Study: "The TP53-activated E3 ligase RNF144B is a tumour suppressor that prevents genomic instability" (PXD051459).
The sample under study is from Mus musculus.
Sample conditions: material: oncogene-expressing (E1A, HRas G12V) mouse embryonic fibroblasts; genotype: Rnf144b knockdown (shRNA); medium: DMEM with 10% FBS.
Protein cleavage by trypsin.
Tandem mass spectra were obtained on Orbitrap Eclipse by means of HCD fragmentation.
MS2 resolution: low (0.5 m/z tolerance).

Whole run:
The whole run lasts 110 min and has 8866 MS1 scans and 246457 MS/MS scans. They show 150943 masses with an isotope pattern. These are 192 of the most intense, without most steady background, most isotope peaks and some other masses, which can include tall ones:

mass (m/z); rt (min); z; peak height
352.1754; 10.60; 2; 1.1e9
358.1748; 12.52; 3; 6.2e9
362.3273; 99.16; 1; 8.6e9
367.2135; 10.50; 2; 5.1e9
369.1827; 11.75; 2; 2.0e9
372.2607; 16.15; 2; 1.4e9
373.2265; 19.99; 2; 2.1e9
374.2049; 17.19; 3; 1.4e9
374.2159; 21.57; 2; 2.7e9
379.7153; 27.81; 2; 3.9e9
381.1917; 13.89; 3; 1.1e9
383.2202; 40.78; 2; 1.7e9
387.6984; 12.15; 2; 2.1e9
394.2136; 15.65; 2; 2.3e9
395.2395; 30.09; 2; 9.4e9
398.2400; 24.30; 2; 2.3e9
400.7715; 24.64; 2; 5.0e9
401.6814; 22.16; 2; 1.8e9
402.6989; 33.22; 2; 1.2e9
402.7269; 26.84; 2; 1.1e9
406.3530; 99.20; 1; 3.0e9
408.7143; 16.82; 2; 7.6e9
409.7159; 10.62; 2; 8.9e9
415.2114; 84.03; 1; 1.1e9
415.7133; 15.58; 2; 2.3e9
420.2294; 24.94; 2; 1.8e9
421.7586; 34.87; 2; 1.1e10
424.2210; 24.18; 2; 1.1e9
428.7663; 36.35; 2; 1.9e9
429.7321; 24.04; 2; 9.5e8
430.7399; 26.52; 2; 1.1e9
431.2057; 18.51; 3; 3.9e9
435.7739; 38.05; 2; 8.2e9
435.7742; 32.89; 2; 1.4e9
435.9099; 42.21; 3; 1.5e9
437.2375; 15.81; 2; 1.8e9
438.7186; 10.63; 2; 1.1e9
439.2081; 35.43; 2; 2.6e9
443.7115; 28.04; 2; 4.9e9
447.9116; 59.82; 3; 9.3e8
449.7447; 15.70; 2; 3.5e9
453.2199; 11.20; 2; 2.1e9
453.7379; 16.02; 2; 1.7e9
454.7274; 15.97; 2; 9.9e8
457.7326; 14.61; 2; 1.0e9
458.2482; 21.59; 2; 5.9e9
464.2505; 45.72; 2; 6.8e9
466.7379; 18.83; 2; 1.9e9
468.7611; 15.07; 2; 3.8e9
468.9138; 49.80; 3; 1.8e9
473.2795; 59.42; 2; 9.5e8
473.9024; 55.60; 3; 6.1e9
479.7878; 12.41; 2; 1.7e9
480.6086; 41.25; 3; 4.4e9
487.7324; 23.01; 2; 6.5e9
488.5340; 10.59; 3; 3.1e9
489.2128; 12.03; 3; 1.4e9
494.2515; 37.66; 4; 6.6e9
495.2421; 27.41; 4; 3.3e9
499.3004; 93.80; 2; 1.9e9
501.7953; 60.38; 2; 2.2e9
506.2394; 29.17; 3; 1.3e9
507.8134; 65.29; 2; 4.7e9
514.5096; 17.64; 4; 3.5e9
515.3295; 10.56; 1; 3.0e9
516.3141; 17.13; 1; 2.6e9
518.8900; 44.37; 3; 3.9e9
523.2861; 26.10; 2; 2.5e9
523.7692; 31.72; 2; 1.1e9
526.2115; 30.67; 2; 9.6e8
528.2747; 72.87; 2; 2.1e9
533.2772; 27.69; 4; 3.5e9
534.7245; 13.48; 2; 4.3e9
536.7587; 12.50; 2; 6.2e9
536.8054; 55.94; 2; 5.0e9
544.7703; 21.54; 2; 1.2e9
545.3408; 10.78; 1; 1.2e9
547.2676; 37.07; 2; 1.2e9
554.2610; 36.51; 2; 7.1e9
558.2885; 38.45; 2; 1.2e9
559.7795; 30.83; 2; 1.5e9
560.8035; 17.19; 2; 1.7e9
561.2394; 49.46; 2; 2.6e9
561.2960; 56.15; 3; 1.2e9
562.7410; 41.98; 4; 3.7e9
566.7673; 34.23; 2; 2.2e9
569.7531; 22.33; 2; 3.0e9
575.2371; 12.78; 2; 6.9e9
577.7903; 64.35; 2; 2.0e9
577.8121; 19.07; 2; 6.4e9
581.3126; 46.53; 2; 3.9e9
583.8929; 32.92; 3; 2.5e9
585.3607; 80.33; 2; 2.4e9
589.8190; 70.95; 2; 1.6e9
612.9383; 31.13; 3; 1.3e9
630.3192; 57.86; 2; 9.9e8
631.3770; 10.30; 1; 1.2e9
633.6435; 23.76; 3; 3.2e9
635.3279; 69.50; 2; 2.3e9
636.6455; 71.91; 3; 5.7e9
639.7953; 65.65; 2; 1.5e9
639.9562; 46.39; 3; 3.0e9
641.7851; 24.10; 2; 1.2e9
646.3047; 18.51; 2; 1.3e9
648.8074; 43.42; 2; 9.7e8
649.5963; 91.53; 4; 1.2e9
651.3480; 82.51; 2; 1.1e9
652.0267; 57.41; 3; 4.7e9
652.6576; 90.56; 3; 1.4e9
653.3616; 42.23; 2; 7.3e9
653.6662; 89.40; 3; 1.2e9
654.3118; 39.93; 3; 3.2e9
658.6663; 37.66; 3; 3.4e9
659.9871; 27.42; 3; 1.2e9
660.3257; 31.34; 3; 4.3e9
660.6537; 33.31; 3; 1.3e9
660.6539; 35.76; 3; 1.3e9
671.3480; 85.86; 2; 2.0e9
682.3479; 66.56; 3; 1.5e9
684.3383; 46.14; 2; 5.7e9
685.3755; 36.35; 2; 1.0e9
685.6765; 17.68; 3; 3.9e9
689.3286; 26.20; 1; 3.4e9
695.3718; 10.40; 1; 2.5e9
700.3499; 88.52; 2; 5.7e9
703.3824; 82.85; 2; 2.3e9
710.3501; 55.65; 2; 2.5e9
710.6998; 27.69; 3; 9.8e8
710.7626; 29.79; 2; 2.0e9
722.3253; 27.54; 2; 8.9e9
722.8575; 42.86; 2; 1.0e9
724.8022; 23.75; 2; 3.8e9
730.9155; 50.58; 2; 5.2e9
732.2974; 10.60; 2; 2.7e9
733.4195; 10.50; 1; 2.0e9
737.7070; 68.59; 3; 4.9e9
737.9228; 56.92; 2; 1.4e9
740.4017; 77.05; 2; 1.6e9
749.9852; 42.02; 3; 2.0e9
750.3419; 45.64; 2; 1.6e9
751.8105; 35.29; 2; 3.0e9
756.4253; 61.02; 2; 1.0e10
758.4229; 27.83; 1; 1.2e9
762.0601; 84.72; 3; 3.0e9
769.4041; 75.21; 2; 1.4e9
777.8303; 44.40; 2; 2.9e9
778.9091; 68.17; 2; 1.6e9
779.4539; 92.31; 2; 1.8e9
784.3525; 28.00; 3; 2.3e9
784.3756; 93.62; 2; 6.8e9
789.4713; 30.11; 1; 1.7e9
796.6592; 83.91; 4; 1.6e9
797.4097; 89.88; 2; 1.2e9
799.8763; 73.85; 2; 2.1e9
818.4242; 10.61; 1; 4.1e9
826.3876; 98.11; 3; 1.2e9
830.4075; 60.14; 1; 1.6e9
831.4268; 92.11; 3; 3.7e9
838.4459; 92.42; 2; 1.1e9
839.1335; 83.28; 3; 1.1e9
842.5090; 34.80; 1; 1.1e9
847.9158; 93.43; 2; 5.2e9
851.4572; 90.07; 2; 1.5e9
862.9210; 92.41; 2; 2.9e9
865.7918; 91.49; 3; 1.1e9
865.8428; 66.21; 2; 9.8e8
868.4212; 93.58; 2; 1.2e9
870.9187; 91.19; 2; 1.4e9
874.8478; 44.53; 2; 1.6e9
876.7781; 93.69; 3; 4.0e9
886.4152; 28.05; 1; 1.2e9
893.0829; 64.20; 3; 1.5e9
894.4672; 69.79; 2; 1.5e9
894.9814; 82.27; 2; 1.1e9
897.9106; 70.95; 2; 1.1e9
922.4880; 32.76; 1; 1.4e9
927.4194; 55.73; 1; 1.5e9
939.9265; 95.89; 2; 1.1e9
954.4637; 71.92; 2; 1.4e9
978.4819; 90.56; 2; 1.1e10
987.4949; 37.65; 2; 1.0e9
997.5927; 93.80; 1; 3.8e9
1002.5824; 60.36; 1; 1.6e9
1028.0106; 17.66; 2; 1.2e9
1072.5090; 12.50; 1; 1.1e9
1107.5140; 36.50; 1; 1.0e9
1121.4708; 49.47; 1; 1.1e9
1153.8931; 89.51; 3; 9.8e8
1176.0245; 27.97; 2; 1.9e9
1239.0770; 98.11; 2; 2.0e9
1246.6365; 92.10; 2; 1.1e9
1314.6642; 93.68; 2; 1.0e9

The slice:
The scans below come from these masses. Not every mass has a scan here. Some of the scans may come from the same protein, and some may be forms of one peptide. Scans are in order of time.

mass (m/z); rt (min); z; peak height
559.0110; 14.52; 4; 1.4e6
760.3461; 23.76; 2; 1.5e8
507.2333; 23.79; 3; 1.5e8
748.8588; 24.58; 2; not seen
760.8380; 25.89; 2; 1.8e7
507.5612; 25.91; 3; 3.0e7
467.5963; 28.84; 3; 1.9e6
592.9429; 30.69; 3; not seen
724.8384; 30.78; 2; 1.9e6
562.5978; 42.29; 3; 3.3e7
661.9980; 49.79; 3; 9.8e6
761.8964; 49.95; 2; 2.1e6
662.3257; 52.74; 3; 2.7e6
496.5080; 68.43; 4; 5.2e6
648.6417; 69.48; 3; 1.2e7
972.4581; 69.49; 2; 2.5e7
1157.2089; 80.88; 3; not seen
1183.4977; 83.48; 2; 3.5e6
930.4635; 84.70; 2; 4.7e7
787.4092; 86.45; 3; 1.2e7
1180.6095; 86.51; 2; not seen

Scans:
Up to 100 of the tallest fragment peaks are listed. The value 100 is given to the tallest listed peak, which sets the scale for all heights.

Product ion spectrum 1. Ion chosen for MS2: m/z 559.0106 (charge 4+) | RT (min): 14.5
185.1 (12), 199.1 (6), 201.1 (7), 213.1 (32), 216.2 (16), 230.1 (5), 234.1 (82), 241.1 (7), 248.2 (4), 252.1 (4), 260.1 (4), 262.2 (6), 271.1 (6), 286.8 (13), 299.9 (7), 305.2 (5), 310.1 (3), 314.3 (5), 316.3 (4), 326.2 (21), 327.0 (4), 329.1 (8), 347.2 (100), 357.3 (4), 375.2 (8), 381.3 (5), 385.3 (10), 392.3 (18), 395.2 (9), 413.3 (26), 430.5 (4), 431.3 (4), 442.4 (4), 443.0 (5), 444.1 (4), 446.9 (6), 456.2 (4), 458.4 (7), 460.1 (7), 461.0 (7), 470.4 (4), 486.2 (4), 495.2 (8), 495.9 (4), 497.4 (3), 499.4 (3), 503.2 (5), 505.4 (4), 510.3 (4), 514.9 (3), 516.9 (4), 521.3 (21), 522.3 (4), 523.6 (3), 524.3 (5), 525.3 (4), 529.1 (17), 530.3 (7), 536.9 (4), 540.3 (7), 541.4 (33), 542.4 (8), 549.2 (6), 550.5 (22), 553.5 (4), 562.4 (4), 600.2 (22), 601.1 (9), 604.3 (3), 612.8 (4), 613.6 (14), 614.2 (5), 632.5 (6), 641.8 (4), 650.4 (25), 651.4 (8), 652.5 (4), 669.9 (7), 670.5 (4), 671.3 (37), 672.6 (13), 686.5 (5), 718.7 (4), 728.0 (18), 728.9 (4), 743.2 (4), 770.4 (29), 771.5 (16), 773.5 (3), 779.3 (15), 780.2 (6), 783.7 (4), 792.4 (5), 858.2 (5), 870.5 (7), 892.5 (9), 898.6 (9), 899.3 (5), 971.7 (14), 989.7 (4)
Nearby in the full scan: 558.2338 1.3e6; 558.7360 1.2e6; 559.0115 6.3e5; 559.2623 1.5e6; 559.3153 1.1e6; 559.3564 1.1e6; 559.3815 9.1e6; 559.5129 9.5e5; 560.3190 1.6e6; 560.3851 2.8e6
Matched peaks:
  234.1 y2
  671.3 b7
  770.4 b8
  650.4 y6
  600.2 b6
  521.3 y5
  728.0 b14^2
  392.3 y4
  529.1 b5
  771.5 b8+i
  216.2 y2-18
  779.3 y7
  613.6 b12^2
  898.6 b9
  601.1 b6+i
  375.2 y4-17
  651.4 y6+i
  530.3 b5+i
  780.2 y7+i
  305.2 y3
  503.2 y5-18
  522.3 y5+i
First choice: ADRDAAAVKPTENN(deam)EEESASK (prob. 0.55); alternatively ADRDAAAVKPTEN(deam)NEEESASK (prob. 0.30)
Source protein: Eukaryotic translation initiation factor 5B (Eif5b, Q05D44)

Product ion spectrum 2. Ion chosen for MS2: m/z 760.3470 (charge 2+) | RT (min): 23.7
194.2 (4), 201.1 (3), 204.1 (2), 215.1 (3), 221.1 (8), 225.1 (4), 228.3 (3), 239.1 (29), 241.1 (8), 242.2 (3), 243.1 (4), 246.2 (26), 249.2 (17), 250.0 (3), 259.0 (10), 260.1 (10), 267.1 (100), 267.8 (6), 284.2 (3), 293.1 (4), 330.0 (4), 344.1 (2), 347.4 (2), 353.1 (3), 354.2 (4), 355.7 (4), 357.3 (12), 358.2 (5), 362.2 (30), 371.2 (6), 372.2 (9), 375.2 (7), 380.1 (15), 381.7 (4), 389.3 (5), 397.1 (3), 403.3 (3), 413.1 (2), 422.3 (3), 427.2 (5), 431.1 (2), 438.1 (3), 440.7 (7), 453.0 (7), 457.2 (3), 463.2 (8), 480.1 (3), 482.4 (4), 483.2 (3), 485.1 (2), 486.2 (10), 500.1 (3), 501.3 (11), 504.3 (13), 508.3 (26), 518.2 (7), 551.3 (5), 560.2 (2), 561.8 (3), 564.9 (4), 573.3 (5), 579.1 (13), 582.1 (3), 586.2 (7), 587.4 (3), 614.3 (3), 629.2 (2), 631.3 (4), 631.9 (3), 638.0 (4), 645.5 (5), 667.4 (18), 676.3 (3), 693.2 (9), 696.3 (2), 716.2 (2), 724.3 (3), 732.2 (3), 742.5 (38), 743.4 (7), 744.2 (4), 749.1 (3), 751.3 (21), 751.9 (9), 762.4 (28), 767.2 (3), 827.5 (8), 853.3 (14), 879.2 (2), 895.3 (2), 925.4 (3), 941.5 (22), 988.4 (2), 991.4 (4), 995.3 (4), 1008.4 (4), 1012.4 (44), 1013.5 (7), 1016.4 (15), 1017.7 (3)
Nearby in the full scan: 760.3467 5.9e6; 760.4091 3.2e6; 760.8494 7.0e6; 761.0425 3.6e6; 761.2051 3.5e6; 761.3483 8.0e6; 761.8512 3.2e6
Matched peaks:
  267.1 b2
  1012.4 y8
  362.2 b3-18
  239.1 a2
  246.2 y2
  508.3 b4
  941.5 y7
  751.3 p-18^2
  667.4 y5
  249.2 b2-18
  380.1 b3
  1016.4 b8
  853.3 b7
  579.1 b5
  504.3 y4
  357.3 y3-18
  486.2 y4-18
  693.2 b6
  827.5 y6
  375.2 y3
  1013.5 y8+i
  551.3 a5
  676.3 b6-17
First choice: HELQANC(cam)YEEVK (prob. 0.99)
Source protein: Cofilin-1 (Cfl1, P18760)

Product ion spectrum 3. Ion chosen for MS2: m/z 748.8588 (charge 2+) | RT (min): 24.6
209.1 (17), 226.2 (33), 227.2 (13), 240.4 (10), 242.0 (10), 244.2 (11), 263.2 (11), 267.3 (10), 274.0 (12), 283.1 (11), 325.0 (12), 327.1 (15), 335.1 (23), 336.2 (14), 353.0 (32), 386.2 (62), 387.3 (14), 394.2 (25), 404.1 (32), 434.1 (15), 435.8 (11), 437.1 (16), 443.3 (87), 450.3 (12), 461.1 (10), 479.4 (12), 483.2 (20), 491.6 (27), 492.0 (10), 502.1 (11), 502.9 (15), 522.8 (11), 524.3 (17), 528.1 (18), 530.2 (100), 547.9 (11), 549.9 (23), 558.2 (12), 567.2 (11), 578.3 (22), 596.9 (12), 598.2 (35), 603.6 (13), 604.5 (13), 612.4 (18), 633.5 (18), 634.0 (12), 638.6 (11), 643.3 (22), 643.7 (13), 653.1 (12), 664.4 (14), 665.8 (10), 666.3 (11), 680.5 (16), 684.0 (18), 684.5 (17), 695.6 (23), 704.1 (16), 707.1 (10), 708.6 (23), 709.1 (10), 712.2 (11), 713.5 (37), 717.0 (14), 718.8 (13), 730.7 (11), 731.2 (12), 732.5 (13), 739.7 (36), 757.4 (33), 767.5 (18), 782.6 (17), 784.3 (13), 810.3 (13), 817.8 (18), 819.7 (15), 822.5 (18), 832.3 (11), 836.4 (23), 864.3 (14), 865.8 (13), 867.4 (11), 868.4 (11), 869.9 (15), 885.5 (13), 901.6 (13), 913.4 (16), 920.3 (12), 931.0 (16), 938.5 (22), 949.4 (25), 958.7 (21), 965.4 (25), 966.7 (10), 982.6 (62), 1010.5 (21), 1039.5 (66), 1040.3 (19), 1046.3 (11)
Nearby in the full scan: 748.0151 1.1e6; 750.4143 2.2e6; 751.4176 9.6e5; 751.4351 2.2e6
Matched peaks:
  530.2 y6
  443.3 y5
  1039.5 y11
  386.2 y4
  982.6 y10
  739.7 p-18^2
  757.4 y8
  949.4 b10-18
  836.4 b9-18
  643.3 y7
  209.1 b2-18
  684.5 y15^2
  387.3 y4+i
  885.5 y9
  867.4 y9-18
First choice: EPGSSGPQNLSGPGGR (prob. 0.99)
Source protein: Nonsense-mediated mRNA decay factor SMG9 (Smg9, Q9DB90)

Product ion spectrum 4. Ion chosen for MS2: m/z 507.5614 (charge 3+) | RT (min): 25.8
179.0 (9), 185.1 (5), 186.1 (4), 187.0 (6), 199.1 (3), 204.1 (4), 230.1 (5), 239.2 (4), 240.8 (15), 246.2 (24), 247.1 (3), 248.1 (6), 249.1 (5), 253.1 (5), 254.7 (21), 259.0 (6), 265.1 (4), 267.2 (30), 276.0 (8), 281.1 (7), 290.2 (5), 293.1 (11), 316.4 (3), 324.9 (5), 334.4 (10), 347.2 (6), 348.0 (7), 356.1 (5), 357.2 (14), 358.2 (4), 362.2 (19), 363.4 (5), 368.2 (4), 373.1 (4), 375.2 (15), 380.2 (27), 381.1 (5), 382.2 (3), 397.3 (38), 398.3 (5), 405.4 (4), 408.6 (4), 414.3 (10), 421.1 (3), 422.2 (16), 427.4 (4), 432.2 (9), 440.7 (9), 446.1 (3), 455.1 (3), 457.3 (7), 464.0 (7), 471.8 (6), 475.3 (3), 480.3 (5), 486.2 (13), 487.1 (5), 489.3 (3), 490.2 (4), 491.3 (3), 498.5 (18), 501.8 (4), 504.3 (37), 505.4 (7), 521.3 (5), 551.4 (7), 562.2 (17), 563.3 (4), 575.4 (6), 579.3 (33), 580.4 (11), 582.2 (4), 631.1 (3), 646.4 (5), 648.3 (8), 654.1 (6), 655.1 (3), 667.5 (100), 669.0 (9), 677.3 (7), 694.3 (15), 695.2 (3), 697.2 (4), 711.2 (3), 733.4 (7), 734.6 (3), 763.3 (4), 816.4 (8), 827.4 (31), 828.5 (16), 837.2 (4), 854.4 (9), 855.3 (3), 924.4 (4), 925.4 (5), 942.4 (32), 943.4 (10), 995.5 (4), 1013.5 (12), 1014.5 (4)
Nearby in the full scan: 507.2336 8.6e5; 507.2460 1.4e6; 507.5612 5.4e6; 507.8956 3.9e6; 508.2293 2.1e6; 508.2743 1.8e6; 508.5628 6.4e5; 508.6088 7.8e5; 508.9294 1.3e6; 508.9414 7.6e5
Compared with scan 2, this peptide measures about 0.98 Da heavier. The peaks in common include that scan's b2, b3, b5, y2, y3, y4, y5 and y6.
Matched peaks:
  667.5 y5
  504.3 y4
  579.3 b5
  942.4 y7
  827.4 y6
  267.2 b2
  380.2 b3
  246.2 y2
  254.7 b4^2
  362.2 b3-18
  562.2 y9-18^2 or b5-17
  828.5 y6+i
  375.2 y3
  694.3 b6
  357.2 y3-18
  486.2 y4-18
  1013.5 y8
  580.4 b5+i
  334.4 y5^2
  943.4 y7+i
  414.3 y6^2
  854.4 b7
  505.4 y4+i
  487.1 y4-18+i
  381.1 b3+i
  1014.5 y8+i
  239.2 a2
  855.3 b7+i
  695.2 b6+i
First choice: HELQAN(deam)C(cam)YEEVK (prob. 0.99)
Source protein: Cofilin-1 (Cfl1, P18760)

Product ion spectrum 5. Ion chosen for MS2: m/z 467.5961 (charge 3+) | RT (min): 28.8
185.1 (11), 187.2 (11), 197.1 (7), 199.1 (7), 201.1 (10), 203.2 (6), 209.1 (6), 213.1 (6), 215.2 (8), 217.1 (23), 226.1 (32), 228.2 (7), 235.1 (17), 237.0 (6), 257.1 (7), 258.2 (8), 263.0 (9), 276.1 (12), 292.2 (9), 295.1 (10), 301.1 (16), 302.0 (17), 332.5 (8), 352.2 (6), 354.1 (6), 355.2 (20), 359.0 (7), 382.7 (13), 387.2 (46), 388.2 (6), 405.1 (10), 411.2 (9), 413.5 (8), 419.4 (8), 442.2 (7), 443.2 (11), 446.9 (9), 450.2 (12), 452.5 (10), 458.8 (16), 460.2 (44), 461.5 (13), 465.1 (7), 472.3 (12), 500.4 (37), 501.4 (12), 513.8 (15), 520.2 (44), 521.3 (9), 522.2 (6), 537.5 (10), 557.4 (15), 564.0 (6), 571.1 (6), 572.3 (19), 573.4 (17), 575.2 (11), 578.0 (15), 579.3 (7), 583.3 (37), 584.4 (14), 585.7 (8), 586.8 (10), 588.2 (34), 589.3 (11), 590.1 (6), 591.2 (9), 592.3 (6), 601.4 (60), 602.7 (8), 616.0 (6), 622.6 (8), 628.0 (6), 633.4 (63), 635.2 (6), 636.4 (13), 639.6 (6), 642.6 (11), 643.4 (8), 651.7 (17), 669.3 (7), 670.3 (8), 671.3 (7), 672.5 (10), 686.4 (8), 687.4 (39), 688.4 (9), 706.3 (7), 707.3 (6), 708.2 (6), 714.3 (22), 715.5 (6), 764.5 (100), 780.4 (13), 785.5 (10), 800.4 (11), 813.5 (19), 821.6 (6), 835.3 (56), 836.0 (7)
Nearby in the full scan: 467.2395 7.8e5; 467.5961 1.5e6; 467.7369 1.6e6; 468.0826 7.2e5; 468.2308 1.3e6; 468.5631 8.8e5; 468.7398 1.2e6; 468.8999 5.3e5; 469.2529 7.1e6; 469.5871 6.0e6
Matched peaks:
  601.4 b5
  387.2 b3
  460.2 y4
  520.2 b9^2
  687.4 y6
  583.3 b5-18
  500.4 b4
  588.2 y5
  217.1 y2-18
  714.3 b6
  572.3 y10^2
  813.5 b7
  235.1 y2
  584.4 b5-18+i
  472.3 a4
  501.4 b4+i
  589.3 y5+i
  800.4 y7
  443.2 y4-17
  688.4 y6+i
  258.2 b2
  715.5 b6+i
  388.2 b3+i
First choice: RTEITIVKPQES (prob. 0.99)
Source protein: Septin-9 (Septin9, Q80UG5)

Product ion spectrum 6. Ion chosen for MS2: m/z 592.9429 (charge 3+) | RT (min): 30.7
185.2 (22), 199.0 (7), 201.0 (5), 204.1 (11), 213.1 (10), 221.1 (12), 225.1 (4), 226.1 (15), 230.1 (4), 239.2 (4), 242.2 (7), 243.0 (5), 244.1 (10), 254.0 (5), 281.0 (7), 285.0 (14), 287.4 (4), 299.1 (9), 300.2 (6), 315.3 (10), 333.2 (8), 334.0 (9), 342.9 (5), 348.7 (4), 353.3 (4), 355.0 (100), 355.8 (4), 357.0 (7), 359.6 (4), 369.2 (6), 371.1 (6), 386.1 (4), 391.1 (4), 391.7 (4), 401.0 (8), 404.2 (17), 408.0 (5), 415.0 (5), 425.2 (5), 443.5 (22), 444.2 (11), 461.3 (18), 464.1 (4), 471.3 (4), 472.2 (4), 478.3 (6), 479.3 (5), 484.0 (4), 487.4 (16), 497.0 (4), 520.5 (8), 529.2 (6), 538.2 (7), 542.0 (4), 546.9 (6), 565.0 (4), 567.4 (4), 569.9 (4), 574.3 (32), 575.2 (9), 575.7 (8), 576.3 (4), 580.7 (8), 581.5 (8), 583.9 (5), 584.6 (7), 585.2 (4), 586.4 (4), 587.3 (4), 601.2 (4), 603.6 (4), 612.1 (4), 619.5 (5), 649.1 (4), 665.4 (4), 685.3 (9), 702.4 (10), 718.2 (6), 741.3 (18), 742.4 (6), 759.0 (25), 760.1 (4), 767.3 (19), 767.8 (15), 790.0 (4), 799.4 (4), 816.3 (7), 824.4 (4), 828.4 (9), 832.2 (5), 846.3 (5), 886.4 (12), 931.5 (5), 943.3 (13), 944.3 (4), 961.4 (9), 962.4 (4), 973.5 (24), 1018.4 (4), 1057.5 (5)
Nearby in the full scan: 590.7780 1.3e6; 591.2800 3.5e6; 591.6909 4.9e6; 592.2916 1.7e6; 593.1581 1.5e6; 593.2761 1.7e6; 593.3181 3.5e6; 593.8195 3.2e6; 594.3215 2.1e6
Matched peaks:
  574.3 y5
  767.3 y13^2
  461.3 y4
  741.3 b6-18
  226.1 b2-18
  444.2 y4-17
  204.1 y2
  702.4 y6
  244.1 b2
  961.4 b8
  575.2 y5+i
  333.2 y3
  742.4 b6-18+i
  931.5 y8
  1057.5 b9-18
  846.3 b7
  962.4 b8+i
  1018.4 y9
  824.4 y14^2
First choice: ENPRN(deam)FSDNQLQEGK (prob. 0.80); alternatively ENPR(cit)NFSDNQLQEGK (prob. 0.05); alternatively EN(deam)PRNFSDNQLQEGK (prob. 0.05)
Source protein: Transgelin-2 (Tagln2, Q9WVA4)

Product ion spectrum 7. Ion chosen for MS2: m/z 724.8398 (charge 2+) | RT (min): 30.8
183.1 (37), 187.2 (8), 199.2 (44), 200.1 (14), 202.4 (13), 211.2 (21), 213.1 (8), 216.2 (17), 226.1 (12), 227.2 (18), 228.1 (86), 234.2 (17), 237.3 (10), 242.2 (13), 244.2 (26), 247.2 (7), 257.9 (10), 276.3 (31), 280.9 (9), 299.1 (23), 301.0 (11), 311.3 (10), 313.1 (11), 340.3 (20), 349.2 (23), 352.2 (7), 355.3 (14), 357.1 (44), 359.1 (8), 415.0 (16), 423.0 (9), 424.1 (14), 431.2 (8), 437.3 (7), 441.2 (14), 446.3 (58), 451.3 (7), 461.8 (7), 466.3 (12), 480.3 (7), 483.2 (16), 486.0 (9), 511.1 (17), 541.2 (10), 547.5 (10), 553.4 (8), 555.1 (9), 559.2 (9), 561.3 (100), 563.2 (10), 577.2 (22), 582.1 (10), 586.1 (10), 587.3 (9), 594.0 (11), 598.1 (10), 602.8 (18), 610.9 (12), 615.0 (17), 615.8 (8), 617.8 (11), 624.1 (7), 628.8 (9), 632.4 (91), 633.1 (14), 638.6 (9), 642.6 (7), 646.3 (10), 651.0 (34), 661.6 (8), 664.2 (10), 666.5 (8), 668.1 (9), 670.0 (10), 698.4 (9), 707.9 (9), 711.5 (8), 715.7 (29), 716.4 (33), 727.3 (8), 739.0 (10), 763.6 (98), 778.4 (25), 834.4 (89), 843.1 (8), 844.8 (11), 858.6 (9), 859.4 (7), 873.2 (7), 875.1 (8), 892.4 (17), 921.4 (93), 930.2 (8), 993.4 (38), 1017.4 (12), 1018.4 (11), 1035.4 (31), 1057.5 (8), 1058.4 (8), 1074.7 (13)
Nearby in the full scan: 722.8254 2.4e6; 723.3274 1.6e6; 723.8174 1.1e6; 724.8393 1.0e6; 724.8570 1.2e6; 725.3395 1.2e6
Matched peaks:
  561.3 y5
  763.6 y7
  921.4 y9
  632.4 y6
  834.4 y8
  228.1 b2
  446.3 y4
  357.1 b3
  276.3 y2
  1035.4 y10
  211.2 b2-17
  340.3 b3-17
  511.1 b5-17
First choice: LNEGNSAMAN(deam)GIEK (prob. 0.99)
Source protein: Septin-9 (Septin9, Q80UG5)

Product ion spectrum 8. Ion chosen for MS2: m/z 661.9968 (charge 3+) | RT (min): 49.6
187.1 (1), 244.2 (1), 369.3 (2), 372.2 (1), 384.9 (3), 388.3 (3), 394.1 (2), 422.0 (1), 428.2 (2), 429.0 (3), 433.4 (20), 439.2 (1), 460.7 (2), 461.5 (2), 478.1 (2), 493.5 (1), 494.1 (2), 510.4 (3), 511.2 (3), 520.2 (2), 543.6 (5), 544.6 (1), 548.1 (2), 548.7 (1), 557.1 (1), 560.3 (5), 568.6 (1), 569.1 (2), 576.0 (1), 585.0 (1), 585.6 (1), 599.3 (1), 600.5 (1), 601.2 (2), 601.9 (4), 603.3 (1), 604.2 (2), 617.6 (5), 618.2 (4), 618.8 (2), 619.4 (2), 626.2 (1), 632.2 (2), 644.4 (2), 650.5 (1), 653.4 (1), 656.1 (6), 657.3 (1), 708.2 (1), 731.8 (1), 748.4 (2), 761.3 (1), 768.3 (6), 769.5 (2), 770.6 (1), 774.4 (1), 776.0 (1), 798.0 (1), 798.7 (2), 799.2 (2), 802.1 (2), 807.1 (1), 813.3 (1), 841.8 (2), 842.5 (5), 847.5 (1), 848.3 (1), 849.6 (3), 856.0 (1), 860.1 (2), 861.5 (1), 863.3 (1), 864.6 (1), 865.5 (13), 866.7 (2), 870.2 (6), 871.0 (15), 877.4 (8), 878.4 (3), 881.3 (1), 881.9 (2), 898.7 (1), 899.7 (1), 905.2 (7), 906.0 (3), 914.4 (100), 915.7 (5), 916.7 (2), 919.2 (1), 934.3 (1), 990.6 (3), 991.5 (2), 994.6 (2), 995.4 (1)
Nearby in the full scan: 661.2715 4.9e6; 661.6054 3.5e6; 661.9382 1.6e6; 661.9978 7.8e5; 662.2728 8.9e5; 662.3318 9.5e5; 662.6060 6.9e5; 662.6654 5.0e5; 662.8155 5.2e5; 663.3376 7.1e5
Matched peaks:
  914.4 y16^2
  433.4 y8^2
  871.0 y15^2
  865.5 y8
  877.4 b7
  768.3 y7
  560.3 b9^2
  878.4 b7+i
  990.6 b8
  369.3 y3
  748.4 b6
  769.5 y7+i
  994.6 y9
  866.7 y8+i
  991.5 b8+i
  995.4 y9+i
First choice: RSFEVEEIEPPNSTPPR (prob. 0.99)
Source protein: Septin-9 (Septin9, Q80UG5)

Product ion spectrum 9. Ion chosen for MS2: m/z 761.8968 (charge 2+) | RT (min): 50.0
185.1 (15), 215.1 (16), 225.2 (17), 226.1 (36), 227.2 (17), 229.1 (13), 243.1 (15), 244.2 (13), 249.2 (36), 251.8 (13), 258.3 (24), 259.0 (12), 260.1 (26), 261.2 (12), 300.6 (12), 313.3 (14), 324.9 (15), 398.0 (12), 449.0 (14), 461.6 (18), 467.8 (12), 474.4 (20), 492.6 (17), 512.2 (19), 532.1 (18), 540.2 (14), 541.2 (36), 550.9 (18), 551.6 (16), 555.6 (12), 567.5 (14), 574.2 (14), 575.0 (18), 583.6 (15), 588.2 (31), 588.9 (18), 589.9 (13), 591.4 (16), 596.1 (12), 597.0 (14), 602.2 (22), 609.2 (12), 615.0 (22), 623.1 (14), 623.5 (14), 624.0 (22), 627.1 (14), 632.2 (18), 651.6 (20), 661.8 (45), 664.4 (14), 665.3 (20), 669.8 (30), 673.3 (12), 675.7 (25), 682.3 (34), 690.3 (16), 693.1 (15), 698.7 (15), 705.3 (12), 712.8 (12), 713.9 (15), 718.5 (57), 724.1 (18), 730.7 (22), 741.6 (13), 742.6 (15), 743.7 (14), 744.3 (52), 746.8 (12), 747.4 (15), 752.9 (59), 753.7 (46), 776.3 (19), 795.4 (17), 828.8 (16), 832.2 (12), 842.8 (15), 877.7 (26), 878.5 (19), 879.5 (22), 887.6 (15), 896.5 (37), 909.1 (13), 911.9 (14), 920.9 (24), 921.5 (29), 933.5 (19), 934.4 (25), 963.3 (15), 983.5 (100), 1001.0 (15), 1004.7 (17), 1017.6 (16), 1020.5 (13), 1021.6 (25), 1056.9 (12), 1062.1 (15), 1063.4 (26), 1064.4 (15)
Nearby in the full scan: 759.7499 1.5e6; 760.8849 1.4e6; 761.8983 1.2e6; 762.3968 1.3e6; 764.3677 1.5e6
Matched peaks:
  983.5 y9
  752.9 p-18^2
  718.5 y13^2
  896.5 y8
  1063.4 b10
  260.1 y2
  934.4 b9
  512.2 a5
  185.1 b2
  243.1 y2-17
  1064.4 b10+i
  540.2 b5
  609.2 b6-18
First choice: SPQNLSHAVEEALK (prob. 0.90)
Source protein: Symplekin (Sympk, Q80X82)

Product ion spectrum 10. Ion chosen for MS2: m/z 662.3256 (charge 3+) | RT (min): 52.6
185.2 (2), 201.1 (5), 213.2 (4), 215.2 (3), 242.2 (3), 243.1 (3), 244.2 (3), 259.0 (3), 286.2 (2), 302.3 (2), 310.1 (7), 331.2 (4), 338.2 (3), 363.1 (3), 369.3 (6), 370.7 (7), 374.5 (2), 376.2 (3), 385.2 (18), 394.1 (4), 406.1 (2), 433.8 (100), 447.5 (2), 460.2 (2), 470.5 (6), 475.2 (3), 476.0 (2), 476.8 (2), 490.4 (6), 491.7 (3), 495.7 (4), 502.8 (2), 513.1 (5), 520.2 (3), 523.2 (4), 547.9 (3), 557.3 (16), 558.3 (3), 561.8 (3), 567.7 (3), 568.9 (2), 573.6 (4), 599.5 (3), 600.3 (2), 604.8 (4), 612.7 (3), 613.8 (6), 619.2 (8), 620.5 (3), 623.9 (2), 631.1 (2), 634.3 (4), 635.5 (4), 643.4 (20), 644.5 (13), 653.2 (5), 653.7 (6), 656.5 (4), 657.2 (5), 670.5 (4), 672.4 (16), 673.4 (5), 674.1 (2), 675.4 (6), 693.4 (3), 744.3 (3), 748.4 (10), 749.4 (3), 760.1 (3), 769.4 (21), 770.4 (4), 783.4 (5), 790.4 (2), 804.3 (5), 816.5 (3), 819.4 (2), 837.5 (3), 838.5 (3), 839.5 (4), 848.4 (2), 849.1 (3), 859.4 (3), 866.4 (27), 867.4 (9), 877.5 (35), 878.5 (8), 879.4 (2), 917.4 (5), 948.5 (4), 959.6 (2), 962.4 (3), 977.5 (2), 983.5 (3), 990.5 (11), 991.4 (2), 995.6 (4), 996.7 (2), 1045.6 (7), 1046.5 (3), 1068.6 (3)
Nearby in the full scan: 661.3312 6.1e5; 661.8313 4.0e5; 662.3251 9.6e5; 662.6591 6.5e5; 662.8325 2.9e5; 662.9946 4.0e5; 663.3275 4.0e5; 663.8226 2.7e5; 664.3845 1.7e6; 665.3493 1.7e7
Compared with scan 8, the neutral mass is about 0.99 Da heavier. Shared peaks include scan 8's b6, b7, b8, y3 and y8^2.
Matched peaks:
  433.8 y8^2
  877.5 b7
  866.4 y8
  769.4 y7
  385.2 y7^2
  672.4 y6
  557.3 y5
  990.5 b8
  748.4 b6
  867.4 y8+i
  878.5 b7+i
  619.2 y11^2 or b5
  369.3 y3
  673.4 y6+i
  770.4 y7+i
  995.6 y9
  558.3 y5+i
  991.4 b8+i
  996.7 y9+i
First choice: RSFEVEEIEPPN(deam)STPPR (prob. 0.90)
Source protein: Septin-9 (Septin9, Q80UG5)

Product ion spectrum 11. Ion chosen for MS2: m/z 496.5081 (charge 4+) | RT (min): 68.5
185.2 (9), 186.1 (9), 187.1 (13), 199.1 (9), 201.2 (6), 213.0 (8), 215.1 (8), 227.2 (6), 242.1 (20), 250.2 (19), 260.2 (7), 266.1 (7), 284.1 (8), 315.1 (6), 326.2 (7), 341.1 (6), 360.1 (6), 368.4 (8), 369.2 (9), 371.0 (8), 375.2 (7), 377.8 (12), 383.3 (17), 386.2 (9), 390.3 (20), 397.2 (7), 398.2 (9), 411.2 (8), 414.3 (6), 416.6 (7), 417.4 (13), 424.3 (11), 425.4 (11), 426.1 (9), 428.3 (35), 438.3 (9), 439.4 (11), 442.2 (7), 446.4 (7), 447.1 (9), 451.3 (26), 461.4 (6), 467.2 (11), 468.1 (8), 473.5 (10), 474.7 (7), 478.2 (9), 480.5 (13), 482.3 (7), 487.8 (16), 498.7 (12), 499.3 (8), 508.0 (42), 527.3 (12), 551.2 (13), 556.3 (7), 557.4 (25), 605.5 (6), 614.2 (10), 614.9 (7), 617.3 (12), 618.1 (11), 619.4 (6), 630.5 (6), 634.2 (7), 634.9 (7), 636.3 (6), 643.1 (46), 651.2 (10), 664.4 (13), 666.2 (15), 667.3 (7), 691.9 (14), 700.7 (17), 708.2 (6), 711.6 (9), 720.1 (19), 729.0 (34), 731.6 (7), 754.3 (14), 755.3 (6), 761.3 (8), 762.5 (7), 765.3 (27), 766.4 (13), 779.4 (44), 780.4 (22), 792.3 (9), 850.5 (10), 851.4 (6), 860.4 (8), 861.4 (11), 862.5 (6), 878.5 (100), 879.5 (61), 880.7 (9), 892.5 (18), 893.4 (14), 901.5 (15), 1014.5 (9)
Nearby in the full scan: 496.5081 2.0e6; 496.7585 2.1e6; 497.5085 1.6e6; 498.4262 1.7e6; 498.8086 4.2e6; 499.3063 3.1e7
Matched peaks:
  643.1 y11^2
  508.0 y8^2
  428.3 b4
  729.0 y13^2
  557.4 y9^2
  242.1 b2
  383.3 y3
  700.7 y12^2
  901.5 y7
  754.3 y6
  617.3 y5
  527.3 b5
  850.5 b16^2
  1014.5 y8
  411.2 b4-17
  284.1 y2
  755.3 y6+i
First choice: IQEGVGN(deam)GNVLFHSFVHK (prob. 0.55); alternatively IQEGVGNGN(deam)VLFHSFVHK (prob. 0.40)
Source protein: Suppressor of SWI4 1 homolog (Ppan, Q91YU8)

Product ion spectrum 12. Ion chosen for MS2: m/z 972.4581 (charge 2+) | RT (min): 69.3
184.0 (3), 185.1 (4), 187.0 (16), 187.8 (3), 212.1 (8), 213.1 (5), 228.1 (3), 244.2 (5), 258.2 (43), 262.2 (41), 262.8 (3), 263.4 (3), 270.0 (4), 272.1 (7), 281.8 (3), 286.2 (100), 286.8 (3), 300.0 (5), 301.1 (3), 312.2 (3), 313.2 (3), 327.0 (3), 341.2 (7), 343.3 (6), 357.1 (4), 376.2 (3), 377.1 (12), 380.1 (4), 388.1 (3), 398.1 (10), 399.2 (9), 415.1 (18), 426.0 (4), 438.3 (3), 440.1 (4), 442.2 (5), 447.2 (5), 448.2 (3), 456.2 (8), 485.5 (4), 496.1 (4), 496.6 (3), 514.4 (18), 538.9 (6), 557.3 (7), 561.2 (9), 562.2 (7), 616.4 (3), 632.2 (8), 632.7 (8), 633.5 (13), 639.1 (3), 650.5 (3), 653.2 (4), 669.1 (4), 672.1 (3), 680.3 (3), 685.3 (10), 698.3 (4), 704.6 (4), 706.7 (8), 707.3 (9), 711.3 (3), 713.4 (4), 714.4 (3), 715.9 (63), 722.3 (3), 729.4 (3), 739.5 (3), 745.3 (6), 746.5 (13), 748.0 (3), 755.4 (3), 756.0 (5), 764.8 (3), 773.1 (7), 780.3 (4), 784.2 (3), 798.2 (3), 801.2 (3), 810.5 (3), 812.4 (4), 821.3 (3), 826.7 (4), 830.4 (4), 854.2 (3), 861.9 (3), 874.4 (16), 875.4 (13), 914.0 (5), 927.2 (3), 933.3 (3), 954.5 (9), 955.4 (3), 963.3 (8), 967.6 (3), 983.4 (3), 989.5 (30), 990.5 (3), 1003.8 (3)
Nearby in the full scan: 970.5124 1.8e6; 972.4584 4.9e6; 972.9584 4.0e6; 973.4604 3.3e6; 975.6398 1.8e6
Matched peaks:
  286.2 b2
  715.9 y13^2
  258.2 a2
  262.2 y2
  989.5 y9
  514.4 b4
  633.5 y6
  746.5 y7
  377.1 y3
  963.3 p-18^2
  990.5 y9+i
First choice: VWLDPNETNEIANAN(deam)SR (prob. 0.85); alternatively something unlisted (prob. 0.15)
Source protein: Large ribosomal subunit protein eL19 (Rpl19, P84099)

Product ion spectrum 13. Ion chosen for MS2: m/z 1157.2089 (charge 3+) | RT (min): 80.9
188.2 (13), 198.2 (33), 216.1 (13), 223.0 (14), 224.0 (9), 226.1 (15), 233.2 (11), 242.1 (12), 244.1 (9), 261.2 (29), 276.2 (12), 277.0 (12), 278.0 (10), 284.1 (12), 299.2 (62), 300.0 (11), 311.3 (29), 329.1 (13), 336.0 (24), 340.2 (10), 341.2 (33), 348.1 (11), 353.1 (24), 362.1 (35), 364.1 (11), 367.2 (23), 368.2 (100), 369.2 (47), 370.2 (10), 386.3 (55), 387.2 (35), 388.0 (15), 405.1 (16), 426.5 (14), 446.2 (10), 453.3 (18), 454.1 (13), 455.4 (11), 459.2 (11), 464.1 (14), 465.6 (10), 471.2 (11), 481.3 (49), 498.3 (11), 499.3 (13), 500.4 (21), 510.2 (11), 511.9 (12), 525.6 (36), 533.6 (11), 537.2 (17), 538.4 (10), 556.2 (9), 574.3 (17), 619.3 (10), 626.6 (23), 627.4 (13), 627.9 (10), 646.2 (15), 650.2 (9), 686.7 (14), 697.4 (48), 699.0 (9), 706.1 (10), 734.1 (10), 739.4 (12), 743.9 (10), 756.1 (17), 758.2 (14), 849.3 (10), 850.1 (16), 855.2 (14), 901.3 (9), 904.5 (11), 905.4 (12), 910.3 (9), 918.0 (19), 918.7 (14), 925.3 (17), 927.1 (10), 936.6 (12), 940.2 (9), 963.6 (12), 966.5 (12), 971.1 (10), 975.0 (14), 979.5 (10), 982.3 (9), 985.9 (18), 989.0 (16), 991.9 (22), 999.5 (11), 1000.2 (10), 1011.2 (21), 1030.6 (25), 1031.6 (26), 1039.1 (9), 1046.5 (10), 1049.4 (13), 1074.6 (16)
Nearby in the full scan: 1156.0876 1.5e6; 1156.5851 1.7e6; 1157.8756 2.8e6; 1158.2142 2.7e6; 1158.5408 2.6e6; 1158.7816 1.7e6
Matched peaks:
  368.2 b4-18
  299.2 b3
  386.3 b4
  481.3 b5-18
  697.4 y6
  525.6 y4
  362.1 y3
  261.2 y2
  1031.6 b9
  1030.6 y9 or b18^2
  1011.2 y17^2
  918.0 y15^2
  499.3 b5
First choice: GLQSIFQEQGMTESVHTWQDHGYLATYTNK (prob. 0.99)
Source protein: Spermine synthase (Sms, P97355)

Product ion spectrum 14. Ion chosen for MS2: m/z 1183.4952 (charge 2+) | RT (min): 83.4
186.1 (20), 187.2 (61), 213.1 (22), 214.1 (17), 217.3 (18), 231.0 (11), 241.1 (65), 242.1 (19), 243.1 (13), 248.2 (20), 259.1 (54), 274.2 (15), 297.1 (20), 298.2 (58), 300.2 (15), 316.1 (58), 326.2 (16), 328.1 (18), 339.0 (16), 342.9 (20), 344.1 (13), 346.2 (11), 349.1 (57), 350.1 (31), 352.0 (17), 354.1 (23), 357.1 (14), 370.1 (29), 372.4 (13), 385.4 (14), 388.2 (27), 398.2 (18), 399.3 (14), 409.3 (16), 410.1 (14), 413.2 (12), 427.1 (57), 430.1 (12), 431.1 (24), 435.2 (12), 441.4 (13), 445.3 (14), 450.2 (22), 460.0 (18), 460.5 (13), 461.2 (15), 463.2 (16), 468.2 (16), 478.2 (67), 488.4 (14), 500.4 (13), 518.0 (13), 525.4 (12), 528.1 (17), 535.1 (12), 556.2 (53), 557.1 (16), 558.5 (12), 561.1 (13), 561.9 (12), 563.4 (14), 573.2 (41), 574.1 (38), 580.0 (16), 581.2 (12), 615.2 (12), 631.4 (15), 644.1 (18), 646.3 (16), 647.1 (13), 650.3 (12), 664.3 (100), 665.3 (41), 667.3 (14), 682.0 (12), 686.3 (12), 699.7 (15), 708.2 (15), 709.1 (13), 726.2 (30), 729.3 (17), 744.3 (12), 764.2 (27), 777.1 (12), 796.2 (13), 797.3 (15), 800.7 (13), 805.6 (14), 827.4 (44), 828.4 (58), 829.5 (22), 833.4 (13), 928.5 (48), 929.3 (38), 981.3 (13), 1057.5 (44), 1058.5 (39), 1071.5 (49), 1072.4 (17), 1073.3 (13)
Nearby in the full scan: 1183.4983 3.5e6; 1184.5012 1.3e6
Matched peaks:
  664.3 y5
  478.2 y4
  241.1 b2-18
  427.1 b4-18
  349.1 y3
  259.1 b2
  556.2 b5-18
  928.5 y7
  1057.5 y8
  827.4 y6
  665.3 y5+i
  370.1 b3-18
  388.2 b3
  248.2 y2
  557.1 b5-18+i
  646.3 y5-18
  445.3 b4
  744.3 b7-18
  231.0 a2 or y2-17
First choice: EEEGESTMESLSETYWETTK (prob. 0.99)
Source protein: Tripeptidyl-peptidase 2 (Tpp2, Q64514)

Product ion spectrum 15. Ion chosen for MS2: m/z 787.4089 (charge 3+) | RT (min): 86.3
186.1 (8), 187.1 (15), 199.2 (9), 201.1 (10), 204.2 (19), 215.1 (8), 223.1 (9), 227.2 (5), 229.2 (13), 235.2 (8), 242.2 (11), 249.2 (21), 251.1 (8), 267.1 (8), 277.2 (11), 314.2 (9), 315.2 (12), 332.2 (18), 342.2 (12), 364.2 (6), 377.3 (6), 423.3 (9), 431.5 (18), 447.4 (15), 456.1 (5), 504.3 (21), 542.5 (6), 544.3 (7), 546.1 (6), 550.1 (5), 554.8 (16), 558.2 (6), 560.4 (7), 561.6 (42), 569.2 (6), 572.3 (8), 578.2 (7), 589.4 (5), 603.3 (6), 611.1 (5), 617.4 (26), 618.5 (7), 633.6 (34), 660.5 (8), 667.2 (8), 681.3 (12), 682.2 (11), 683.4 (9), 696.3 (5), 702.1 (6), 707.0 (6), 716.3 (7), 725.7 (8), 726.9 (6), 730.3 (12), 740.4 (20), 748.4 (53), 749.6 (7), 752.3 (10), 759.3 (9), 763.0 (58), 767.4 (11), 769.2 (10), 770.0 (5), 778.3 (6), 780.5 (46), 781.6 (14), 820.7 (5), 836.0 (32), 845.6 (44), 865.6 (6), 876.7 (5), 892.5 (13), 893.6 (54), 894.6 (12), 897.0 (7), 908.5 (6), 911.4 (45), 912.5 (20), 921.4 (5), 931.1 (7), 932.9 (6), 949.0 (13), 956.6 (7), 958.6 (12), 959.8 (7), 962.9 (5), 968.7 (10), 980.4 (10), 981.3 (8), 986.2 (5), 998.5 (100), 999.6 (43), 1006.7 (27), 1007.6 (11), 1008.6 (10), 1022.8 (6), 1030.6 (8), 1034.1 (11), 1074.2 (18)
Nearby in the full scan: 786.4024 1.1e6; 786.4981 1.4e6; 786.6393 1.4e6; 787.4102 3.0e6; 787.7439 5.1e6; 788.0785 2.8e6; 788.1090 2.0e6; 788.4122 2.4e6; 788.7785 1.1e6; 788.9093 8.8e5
Matched peaks:
  998.5 y9
  893.6 b8
  748.4 y7
  780.5 b7
  911.4 y8
  999.6 y9+i
  561.6 b10^2
  633.6 y6
  1006.7 b9
  249.2 a2
  912.5 y8+i
  204.2 y2
  332.2 y3
  447.4 b8^2
  187.1 y2-17
  781.6 b7+i
  894.6 b8+i
  315.2 y3-17
  730.3 y7-18
  277.2 b2
  1007.6 b9+i
  314.2 y3-18
  749.6 y7+i
First choice: IYPHGLVLLDLQSYDSDVQGK (prob. 0.99)
Source protein: Spermine synthase (Sms, P97355)

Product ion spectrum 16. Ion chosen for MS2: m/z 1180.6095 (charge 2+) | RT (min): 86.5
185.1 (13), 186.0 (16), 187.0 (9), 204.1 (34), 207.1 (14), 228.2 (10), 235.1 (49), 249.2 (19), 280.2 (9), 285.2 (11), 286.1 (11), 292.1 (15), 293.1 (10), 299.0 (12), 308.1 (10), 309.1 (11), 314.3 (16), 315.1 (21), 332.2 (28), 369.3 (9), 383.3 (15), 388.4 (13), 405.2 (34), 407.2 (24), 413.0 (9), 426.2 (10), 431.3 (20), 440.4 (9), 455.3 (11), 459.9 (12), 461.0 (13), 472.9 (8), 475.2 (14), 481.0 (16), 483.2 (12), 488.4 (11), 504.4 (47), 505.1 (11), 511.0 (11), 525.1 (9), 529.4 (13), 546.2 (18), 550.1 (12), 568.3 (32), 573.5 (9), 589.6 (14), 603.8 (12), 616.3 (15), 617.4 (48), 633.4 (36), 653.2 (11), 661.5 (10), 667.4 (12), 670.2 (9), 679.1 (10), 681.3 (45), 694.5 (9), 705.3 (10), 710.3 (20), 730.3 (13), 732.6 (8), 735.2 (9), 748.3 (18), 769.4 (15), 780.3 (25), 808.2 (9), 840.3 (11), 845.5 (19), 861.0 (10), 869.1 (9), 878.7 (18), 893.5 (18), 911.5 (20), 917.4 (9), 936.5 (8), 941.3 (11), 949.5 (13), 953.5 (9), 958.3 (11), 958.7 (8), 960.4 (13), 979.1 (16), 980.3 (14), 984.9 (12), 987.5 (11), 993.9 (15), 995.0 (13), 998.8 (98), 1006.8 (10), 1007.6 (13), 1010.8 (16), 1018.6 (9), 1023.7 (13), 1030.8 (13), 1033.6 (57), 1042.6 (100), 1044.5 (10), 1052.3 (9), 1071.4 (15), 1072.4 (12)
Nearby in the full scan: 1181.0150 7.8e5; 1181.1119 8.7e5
The same neutral mass as scan 15, at another charge and at about the same time. Recurring here: that scan's b7, b8, y2, y3, y6, y7 and y8.
Matched peaks:
  1042.6 y19^2
  681.3 b6
  633.4 y6
  204.1 y2
  568.3 b5
  332.2 y3
  780.3 b7
  911.5 y8
  431.3 y4
  249.2 a2
  893.5 b8
  748.3 y7
  546.2 y5
  483.2 a4
First choice: IYPHGLVLLDLQSYDSDVQGK (prob. 0.99)
Source protein: Spermine synthase (Sms, P97355)

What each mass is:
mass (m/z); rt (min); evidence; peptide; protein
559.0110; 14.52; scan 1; ADRDAAAVKPTENN(deam)EEESASK (site uncertain); Eif5b
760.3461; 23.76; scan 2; HELQANC(cam)YEEVK; Cfl1
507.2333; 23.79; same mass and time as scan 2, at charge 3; HELQANC(cam)YEEVK; Cfl1
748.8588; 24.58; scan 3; EPGSSGPQNLSGPGGR; Smg9
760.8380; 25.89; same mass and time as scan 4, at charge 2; HELQAN(deam)C(cam)YEEVK; Cfl1
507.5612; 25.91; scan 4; HELQAN(deam)C(cam)YEEVK; Cfl1
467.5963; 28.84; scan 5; RTEITIVKPQES; Septin9
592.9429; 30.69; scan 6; ENPRN(deam)FSDNQLQEGK (site uncertain); Tagln2
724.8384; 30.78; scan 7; LNEGNSAMAN(deam)GIEK; Septin9
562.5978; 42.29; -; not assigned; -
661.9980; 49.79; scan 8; RSFEVEEIEPPNSTPPR; Septin9
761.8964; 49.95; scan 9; SPQNLSHAVEEALK; Sympk
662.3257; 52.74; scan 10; RSFEVEEIEPPN(deam)STPPR; Septin9
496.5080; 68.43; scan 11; IQEGVGN(deam)GNVLFHSFVHK (site uncertain); Ppan
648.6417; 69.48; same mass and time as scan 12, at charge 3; VWLDPNETNEIANAN(deam)SR; Rpl19
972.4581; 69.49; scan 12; VWLDPNETNEIANAN(deam)SR; Rpl19
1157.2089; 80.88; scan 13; GLQSIFQEQGMTESVHTWQDHGYLATYTNK; Sms
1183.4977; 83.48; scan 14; EEEGESTMESLSETYWETTK; Tpp2
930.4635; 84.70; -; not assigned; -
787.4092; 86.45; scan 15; IYPHGLVLLDLQSYDSDVQGK; Sms
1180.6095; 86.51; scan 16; IYPHGLVLLDLQSYDSDVQGK; Sms

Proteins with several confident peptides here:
- Scans 5, 7, 8 and 10: 3 peptides of Septin-9 (Septin9, Q80UG5). These scans cover residues 29-45, 150-161 and 563-576 of its 583 residues.
- Scans 13, 15 and 16: 2 peptides of Spermine synthase (Sms, P97355). These scans cover residues 25-54 and 63-83 of its 366 residues.